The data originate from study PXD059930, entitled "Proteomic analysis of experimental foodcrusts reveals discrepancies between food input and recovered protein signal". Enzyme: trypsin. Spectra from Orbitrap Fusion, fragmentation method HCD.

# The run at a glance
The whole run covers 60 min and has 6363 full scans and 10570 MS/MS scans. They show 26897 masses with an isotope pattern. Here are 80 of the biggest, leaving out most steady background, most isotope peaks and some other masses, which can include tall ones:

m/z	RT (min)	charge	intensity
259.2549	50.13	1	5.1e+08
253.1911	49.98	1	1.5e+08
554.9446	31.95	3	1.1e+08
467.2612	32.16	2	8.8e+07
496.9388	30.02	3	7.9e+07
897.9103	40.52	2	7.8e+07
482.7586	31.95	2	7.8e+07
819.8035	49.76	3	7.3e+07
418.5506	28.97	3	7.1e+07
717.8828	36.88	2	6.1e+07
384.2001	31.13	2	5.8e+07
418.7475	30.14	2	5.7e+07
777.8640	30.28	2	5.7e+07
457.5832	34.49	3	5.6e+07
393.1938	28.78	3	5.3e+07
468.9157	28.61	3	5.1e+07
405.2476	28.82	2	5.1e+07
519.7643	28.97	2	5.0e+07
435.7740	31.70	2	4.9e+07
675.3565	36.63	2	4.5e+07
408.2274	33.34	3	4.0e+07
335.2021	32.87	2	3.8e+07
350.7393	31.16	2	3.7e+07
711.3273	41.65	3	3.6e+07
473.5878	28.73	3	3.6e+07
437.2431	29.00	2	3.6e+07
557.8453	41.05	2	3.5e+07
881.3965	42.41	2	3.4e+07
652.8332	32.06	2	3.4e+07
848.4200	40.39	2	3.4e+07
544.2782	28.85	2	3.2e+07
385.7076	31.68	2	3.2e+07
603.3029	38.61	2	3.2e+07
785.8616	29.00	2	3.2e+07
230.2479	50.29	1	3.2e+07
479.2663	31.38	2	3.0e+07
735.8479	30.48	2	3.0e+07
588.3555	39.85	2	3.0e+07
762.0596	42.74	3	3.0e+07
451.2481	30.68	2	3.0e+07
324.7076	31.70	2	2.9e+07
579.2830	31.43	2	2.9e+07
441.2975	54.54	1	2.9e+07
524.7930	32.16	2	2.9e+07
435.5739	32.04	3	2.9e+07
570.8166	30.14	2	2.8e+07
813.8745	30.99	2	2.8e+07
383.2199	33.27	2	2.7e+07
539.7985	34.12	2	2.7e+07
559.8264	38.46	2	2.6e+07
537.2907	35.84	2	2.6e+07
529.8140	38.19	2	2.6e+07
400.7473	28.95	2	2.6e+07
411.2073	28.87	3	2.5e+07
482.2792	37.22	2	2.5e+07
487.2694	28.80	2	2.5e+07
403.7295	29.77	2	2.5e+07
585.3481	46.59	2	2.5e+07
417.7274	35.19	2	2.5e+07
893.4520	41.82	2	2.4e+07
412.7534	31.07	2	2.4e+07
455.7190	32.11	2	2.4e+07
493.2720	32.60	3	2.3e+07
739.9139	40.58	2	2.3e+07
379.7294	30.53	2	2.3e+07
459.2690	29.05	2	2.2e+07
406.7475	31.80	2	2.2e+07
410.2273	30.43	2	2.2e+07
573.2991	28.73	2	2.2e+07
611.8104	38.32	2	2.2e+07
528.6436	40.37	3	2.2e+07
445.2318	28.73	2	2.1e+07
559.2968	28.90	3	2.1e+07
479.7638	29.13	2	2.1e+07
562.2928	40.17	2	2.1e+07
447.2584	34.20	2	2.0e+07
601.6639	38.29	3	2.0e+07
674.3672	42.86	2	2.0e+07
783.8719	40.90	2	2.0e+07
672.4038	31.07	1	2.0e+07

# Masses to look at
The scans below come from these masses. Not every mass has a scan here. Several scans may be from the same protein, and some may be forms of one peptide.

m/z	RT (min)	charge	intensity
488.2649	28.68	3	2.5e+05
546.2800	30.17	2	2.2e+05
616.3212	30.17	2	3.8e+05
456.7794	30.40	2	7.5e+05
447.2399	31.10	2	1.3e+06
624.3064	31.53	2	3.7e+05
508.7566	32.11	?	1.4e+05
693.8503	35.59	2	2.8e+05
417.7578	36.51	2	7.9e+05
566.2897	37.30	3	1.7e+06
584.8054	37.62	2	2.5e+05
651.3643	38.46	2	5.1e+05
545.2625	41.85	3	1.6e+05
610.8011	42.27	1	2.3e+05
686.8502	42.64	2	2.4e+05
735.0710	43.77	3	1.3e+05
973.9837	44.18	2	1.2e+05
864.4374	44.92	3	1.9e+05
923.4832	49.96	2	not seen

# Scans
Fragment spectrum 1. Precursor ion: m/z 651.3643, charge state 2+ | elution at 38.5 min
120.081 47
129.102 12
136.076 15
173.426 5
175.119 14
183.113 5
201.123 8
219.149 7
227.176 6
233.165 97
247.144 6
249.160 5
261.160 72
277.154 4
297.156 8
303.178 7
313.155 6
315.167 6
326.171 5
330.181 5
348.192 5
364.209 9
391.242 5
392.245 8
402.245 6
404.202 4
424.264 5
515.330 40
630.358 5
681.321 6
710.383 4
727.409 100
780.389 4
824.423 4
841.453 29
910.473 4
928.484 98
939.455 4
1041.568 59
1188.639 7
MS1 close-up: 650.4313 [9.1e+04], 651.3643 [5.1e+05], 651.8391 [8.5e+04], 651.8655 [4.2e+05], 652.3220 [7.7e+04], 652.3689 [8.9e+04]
Putative peptide: LFISNPDLVQR
Conf.: secure, 99%
Explained peaks: 120.08 -> immonium F | 175.12 -> y1 | 183.11 -> int. IS-H2O | 201.12 -> int. IS | 233.17 -> a2 | 261.16 -> b2 | 297.16 -> int. ISN-H2O | 303.18 -> y2 | 315.17 -> int. ISN | 326.17 -> int. PDL | 330.18 -> int. FIS-H2O | 348.19 -> int. FIS | 364.21 -> y6++ | 402.25 -> y3 | 515.33 -> y4 | 630.36 -> y5 | 710.38 -> y6-NH3 | 727.41 -> y6 | 824.42 -> y7-NH3 | 841.45 -> y7 | 910.47 -> y8-H2O | 928.48 -> y8 | 1041.57 -> y9 | 1188.64 -> y10

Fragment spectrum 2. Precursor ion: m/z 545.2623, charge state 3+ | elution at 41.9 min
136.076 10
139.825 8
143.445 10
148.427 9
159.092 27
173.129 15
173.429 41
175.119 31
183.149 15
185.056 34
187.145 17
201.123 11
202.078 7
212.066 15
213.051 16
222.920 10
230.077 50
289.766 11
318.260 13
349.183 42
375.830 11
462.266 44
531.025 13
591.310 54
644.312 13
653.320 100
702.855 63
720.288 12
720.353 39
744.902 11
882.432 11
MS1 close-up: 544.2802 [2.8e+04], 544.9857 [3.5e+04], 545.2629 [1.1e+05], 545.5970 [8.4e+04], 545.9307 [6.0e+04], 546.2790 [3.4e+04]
Putative peptide: DNVGRWWEEISSR
Conf.: secure, 99%
Explained peaks: 159.09 -> immonium W | 173.13 -> int. IS-CO | 175.12 -> y1 | 201.12 -> int. IS | 212.07 -> b2-H2O | 213.05 -> b2-NH3 | 230.08 -> b2 | 349.18 -> y3 | 462.27 -> y4 | 591.31 -> y5 | 644.31 -> y10-H2O++ | 653.32 -> y10++ | 702.86 -> y11++ | 720.35 -> y6

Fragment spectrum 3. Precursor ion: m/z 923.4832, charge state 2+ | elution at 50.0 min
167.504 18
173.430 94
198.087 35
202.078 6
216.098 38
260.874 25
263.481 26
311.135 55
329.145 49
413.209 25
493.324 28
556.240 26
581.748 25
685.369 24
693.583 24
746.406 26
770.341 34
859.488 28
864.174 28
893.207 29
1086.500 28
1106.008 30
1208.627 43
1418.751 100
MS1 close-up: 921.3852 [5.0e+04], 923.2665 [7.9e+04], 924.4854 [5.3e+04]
Putative peptide: (ac)-ATNVPLSDFLATAVDAAK
Conf.: probable, 90%
Explained peaks: 311.14 -> b3-H2O | 329.15 -> b3 | 746.41 -> y8 | 859.49 -> y9 | 1418.75 -> y14

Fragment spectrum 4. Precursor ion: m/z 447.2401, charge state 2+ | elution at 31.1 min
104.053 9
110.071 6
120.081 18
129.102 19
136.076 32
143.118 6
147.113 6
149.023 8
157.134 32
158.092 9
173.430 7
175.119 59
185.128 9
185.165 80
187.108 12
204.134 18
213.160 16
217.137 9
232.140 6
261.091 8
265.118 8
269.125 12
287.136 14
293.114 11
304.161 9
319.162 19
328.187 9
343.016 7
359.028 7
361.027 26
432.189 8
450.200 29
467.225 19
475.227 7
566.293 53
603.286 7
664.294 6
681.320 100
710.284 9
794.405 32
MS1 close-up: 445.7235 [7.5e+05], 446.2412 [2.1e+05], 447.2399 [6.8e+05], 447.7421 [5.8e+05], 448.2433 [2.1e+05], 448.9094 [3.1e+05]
Putative peptide: VLDVYER
Conf.: secure, 99%
Explained peaks: 136.08 -> immonium Y | 158.09 -> y1-NH3 | 175.12 -> y1 | 185.17 -> a2 | 213.16 -> b2 | 265.12 -> int. YE-CO | 287.14 -> y2-NH3 | 293.11 -> int. YE | 304.16 -> y2 | 328.19 -> b3 | 450.20 -> y3-NH3 | 467.23 -> y3 | 566.29 -> y4 | 664.29 -> y5-NH3 | 681.32 -> y5 | 794.41 -> y6

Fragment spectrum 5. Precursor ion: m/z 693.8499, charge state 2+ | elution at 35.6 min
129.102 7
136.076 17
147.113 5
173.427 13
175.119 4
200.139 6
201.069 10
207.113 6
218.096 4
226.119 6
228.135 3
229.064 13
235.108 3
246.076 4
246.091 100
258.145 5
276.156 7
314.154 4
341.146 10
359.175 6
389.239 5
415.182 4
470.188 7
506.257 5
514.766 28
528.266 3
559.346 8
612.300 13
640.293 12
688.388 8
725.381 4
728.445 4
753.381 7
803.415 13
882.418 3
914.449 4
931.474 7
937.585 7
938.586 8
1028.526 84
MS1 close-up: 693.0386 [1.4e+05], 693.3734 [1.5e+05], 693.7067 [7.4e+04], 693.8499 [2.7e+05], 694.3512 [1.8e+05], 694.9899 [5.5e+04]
Putative peptide: MNIPQDEGLIEK
Conf.: secure, 99%
Explained peaks: 129.10 -> y1-H2O | 147.11 -> y1 | 200.14 -> int. NI-CO | 218.10 -> a2 | 226.12 -> int. PQ | 228.14 -> int. NI | 229.06 -> b2-NH3 | 246.09 -> b2 | 258.15 -> y2-H2O | 276.16 -> y2 | 341.15 -> int. PQD | 359.18 -> b3 | 389.24 -> y3 | 415.18 -> int. DEGL | 470.19 -> int. PQDE | 506.26 -> y9-NH3++ | 514.77 -> y9++ | 559.35 -> y5 | 640.29 -> int. PQDEGL | 688.39 -> y6 | 803.42 -> y7 | 914.45 -> y8-NH3 | 931.47 -> y8 | 1028.53 -> y9

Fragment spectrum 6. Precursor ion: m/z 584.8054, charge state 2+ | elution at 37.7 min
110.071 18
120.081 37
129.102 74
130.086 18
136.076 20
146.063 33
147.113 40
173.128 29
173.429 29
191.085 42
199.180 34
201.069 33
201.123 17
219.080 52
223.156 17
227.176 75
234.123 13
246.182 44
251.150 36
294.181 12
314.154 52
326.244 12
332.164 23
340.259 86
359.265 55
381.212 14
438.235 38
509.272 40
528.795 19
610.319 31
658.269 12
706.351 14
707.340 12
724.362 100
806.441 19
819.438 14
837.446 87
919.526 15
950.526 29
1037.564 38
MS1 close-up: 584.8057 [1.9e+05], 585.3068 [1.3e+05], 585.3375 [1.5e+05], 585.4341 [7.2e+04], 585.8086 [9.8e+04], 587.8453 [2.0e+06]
Putative peptide: MSILNTAGSFK
Conf.: secure, 99%
Explained peaks: 120.08 -> immonium F | 129.10 -> y1-H2O | 130.09 -> y1-NH3 | 147.11 -> y1 | 173.13 -> int. SI-CO | 191.09 -> a2 | 199.18 -> int. IL-CO | 201.07 -> b2-H2O | 201.12 -> int. SI | 219.08 -> b2 | 227.18 -> int. IL | 294.18 -> y2 | 314.15 -> b3-H2O | 332.16 -> b3 | 381.21 -> y3 | 438.24 -> y4 | 509.27 -> y5 | 610.32 -> y6 | 706.35 -> y7-H2O | 707.34 -> y7-NH3 | 724.36 -> y7 | 819.44 -> y8-H2O | 837.45 -> y8 | 950.53 -> y9 | 1037.56 -> y10

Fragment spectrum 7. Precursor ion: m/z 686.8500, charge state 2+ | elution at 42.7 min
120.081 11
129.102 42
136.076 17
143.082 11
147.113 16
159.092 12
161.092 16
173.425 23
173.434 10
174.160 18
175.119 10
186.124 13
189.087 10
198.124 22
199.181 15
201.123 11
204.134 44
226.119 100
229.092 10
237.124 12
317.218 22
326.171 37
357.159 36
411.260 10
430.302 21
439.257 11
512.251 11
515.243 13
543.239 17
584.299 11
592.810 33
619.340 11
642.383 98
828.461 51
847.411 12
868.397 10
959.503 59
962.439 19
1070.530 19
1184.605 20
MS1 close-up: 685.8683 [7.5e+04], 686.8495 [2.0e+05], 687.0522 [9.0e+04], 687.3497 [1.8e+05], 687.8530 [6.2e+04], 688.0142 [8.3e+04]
Putative peptide: STPQMWPDLIGK
Conf.: secure, 99%
Explained peaks: 129.10 -> y1-H2O | 147.11 -> y1 | 159.09 -> immonium W | 161.09 -> a2 | 186.12 -> y2-H2O | 189.09 -> b2 | 198.12 -> int. PQ-CO | 204.13 -> y2 | 226.12 -> int. PQ | 317.22 -> y3 | 326.17 -> int. PDL | 357.16 -> int. PQM | 430.30 -> y4 | 439.26 -> int. PDLI | 512.25 -> int. WPDL | 543.24 -> int. PQMW | 584.30 -> y10-NH3++ | 592.81 -> y10++ | 642.38 -> y6 | 828.46 -> y7 | 959.50 -> y8 | 1070.53 -> y9-NH3 | 1184.61 -> y10

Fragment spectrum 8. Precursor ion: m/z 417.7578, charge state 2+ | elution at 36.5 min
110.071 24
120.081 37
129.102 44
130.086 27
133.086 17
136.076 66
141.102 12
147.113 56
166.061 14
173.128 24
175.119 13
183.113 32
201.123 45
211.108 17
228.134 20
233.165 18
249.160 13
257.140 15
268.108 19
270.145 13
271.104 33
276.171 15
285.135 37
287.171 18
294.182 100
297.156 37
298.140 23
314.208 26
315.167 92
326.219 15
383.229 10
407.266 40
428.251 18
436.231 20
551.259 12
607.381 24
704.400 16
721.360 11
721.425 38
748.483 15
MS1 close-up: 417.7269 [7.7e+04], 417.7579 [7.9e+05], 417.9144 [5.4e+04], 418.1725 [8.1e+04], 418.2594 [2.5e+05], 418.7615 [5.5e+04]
Putative peptide: INSLLFK
Conf.: secure, 98%
Explained peaks: 120.08 -> immonium F | 129.10 -> y1-H2O | 130.09 -> y1-NH3 | 147.11 -> y1 | 173.13 -> int. SL-CO | 183.11 -> int. SL-H2O | 201.12 -> int. SL | 211.11 -> b2-NH3 | 228.13 -> b2 | 276.17 -> y2-H2O | 287.17 -> a3 | 294.18 -> y2 | 297.16 -> b3-H2O | 298.14 -> b3-NH3 | 314.21 -> int. SLL | 315.17 -> b3 | 407.27 -> y3 | 428.25 -> b4 | 607.38 -> y5 | 704.40 -> y6-NH3 | 721.43 -> y6

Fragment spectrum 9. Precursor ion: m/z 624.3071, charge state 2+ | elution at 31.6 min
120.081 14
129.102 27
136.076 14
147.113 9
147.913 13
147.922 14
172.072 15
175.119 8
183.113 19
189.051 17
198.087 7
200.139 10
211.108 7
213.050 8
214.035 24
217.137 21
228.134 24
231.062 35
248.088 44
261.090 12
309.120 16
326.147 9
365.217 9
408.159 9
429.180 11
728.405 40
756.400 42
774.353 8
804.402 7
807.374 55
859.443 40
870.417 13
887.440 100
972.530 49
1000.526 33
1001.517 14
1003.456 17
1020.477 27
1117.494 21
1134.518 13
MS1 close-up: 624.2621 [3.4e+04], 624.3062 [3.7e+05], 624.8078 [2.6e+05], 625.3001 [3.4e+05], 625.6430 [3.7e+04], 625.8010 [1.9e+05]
Putative peptide: INTDRGVMLND
Conf.: secure, 99%
Explained peaks: 200.14 -> a2 | 211.11 -> b2-NH3 | 228.13 -> b2 | 231.06 -> y2-NH3 | 248.09 -> y2 | 728.41 -> a7 | 756.40 -> b7 | 804.40 -> y7 | 859.44 -> a8 | 870.42 -> b8-NH3 | 887.44 -> b8 | 972.53 -> a9 | 1000.53 -> b9 | 1003.46 -> y9-NH3 | 1020.48 -> y9 | 1117.49 -> y10-NH3 | 1134.52 -> y10

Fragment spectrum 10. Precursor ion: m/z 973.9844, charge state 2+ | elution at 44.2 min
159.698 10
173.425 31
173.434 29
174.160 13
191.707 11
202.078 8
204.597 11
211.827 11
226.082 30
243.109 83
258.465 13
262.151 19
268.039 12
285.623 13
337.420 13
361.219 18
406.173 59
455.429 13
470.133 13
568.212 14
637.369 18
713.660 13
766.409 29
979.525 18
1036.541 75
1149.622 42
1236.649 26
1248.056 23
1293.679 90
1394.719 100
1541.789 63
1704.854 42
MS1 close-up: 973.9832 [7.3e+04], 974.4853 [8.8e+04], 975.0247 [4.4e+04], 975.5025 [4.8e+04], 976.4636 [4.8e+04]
Putative peptide: NQYFTGSLGNVEYLVSR
Conf.: secure, 99%
Explained peaks: 226.08 -> b2-NH3 | 243.11 -> b2 | 262.15 -> y2 | 361.22 -> y3 | 406.17 -> b3 | 637.37 -> y5 | 766.41 -> y6 | 979.53 -> y8 | 1036.54 -> y9 | 1149.62 -> y10 | 1236.65 -> y11 | 1293.68 -> y12 | 1394.72 -> y13 | 1541.79 -> y14 | 1704.85 -> y15

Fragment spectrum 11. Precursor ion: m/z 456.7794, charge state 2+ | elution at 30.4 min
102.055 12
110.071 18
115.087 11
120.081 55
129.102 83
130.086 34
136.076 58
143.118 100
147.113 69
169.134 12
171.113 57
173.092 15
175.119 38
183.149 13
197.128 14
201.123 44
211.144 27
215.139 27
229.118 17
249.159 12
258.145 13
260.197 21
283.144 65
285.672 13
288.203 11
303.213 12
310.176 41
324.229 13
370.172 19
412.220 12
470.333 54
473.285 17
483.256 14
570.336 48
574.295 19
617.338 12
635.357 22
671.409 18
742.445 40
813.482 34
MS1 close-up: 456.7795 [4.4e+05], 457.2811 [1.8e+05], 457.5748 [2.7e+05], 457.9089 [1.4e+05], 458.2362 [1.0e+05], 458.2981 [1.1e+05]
Putative peptide: VAASNPLIK
Conf.: secure, 99%
Explained peaks: 129.10 -> y1-H2O | 130.09 -> y1-NH3 | 143.12 -> a2 | 147.11 -> y1 | 171.11 -> b2 | 260.20 -> y2 | 324.23 -> int. PLI | 370.17 -> int. ASNP | 412.22 -> int. SNPL | 470.33 -> y4 | 635.36 -> b7-H2O | 671.41 -> y6 | 742.45 -> y7 | 813.48 -> y8

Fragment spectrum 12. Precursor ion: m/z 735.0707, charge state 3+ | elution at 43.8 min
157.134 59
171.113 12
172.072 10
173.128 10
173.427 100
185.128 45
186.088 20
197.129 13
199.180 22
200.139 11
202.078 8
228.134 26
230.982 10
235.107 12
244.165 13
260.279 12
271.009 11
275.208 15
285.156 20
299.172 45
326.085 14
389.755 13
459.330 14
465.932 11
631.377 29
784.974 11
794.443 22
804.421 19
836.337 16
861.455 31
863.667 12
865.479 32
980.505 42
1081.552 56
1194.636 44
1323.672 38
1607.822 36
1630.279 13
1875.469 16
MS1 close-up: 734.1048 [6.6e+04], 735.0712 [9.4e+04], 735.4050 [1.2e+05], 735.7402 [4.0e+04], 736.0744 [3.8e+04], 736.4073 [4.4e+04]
Putative peptide: ALLNAIGNLELTDAYGDALKK
Conf.: secure, 98%
Explained peaks: 157.13 -> a2 | 171.11 -> int. IG | 172.07 -> int. GN | 185.13 -> b2 | 186.09 -> int. NA | 200.14 -> int. LN-CO | 228.13 -> int. LN | 235.11 -> int. AY | 275.21 -> y2 | 285.16 -> int. IGN | 299.17 -> int. LNA | 459.33 -> y4 | 631.38 -> y6 | 794.44 -> y7 | 804.42 -> y15++ | 865.48 -> y8 | 980.51 -> y9 | 1081.55 -> y10 | 1194.64 -> y11 | 1323.67 -> y12 | 1607.82 -> y15

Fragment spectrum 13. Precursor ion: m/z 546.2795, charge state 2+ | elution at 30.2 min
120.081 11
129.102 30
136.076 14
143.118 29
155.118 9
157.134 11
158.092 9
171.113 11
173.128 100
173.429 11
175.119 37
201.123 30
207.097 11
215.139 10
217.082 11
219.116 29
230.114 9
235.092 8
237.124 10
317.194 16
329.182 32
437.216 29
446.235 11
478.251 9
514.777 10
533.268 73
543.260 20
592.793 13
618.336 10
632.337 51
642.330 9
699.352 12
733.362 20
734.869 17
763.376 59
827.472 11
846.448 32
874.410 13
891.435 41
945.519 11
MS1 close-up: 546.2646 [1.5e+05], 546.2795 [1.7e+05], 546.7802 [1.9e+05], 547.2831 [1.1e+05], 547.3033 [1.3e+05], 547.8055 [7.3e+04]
Putative peptide: unassigned

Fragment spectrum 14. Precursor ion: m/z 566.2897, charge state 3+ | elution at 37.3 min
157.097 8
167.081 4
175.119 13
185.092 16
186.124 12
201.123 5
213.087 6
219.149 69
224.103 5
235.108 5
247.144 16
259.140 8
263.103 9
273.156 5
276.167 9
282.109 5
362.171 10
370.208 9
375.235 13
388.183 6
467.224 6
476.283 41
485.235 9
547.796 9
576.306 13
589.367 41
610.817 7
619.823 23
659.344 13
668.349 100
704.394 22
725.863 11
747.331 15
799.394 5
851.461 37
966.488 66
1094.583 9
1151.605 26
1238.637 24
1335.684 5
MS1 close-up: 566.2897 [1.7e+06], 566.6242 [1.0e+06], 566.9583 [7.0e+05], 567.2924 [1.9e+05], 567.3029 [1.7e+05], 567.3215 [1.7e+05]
Putative peptide: VFDPSGKDFDITVTR
Conf.: secure, 99%
Explained peaks: 157.10 -> int. PS-CO | 167.08 -> int. PS-H2O | 175.12 -> y1 | 185.09 -> int. PS | 186.12 -> int. GK | 201.12 -> int. TV | 213.09 -> int. DP | 219.15 -> a2 | 235.11 -> int. FD-CO | 247.14 -> b2 | 259.14 -> y2-NH3 | 263.10 -> int. FD | 273.16 -> int. SGK | 276.17 -> y2 | 362.17 -> b3 | 370.21 -> int. PSGK | 375.24 -> y3 | 388.18 -> int. SGKD | 476.28 -> y4 | 485.24 -> int. PSGKD | 547.80 -> y9++ | 576.31 -> y10++ | 589.37 -> y5 | 610.82 -> y11-H2O++ | 619.82 -> y11++ | 659.34 -> y12-H2O++ | 668.35 -> y12++ | 704.39 -> y6 | 725.86 -> y13++ | 799.39 -> y14++ | 851.46 -> y7 | 966.49 -> y8 | 1094.58 -> y9 | 1151.61 -> y10 | 1238.64 -> y11 | 1335.68 -> y12

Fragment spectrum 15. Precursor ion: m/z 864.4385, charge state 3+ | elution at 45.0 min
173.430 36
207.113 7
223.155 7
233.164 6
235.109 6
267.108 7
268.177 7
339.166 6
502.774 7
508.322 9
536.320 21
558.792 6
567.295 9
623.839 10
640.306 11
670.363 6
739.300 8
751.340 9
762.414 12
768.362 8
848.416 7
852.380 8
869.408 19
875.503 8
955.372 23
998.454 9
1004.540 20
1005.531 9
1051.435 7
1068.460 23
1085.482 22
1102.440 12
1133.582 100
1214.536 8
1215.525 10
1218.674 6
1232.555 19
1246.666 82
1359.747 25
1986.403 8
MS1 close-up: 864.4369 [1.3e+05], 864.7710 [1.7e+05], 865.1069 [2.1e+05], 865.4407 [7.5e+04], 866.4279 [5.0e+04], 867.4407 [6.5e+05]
Putative peptide: no confident match

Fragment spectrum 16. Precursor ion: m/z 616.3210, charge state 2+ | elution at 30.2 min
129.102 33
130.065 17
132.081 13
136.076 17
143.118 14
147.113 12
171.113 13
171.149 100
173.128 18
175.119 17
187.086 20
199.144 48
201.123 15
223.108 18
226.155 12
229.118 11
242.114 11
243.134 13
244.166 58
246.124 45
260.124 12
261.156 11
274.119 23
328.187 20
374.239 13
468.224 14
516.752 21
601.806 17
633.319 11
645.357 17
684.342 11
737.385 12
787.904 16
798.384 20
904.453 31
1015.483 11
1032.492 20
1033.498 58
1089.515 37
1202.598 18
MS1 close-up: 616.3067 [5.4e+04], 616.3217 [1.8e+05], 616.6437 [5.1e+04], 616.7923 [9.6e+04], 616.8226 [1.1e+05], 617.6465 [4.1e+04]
Putative peptide: VVEMQNSSLPK
Conf.: secure, 99%
Explained peaks: 129.10 -> y1-H2O | 147.11 -> y1 | 171.15 -> a2 | 199.14 -> b2 | 226.16 -> y2-H2O | 244.17 -> y2 | 328.19 -> b3 | 645.36 -> y6 | 904.45 -> y8 | 1015.48 -> y9-H2O | 1033.50 -> y9

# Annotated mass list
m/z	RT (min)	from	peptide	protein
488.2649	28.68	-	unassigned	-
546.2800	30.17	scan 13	unassigned	-
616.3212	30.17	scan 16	VVEMQNSSLPK	glutathione transferase (A0A0J8DVG4)
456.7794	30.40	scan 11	VAASNPLIK	Inositol-1-monophosphatase (A0A0J8BW84)
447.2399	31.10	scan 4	VLDVYER	glutathione transferase (A0A0J8DVG4)
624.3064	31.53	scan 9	INTDRGVMLND	-
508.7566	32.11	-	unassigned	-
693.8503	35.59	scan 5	MNIPQDEGLIEK	glutathione transferase (A0A0J8DVG4)
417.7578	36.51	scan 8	INSLLFK	Inositol-1-monophosphatase (A0A0J8BW84)
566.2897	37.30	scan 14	VFDPSGKDFDITVTR	Inositol-1-monophosphatase (A0A0J8BW84)
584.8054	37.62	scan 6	MSILNTAGSFK	Alpha-1,4 glucan phosphorylase (A0A0J8E823)
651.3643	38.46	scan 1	LFISNPDLVQR	NADH:flavin oxidoreductase/NADH oxidase N-terminal domain-containing protein (A0A0J8DZ88)
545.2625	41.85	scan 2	DNVGRWWEEISSR	glutathione transferase (A0A0J8DVG4)
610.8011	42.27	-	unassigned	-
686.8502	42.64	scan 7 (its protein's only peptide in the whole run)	STPQMWPDLIGK	Beta-galactosidase (A0A0J8FG96) (rests on one peptide)
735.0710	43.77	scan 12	ALLNAIGNLELTDAYGDALKK	Alpha-1,4 glucan phosphorylase (A0A0J8E823)
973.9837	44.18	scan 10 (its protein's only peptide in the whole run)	NQYFTGSLGNVEYLVSR	CMO (rests on one peptide)
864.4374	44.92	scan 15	unassigned	-
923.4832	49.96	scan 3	(ac)-ATNVPLSDFLATAVDAAK	Inositol-1-monophosphatase (A0A0J8BW84)

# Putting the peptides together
- Scans 2, 4, 5 and 16: 4 peptides of glutathione transferase (BVRB_014820, A0A0J8DVG4). These scans cover residues 1-12, 20-26, 67-79 and 85-95 of its 98 residues.
- Scans 3, 8, 11 and 14: 4 peptides of Inositol-1-monophosphatase (BVRB_8g184830, A0A0J8BW84). These scans cover residues 2-19, 180-186 and 236-259 of its 270 residues.
- Scans 6 and 12: 2 peptides of Alpha-1,4 glucan phosphorylase (BVRB_2g046340, A0A0J8E823). These scans cover residues 157-177 and 932-942 of its 965 residues.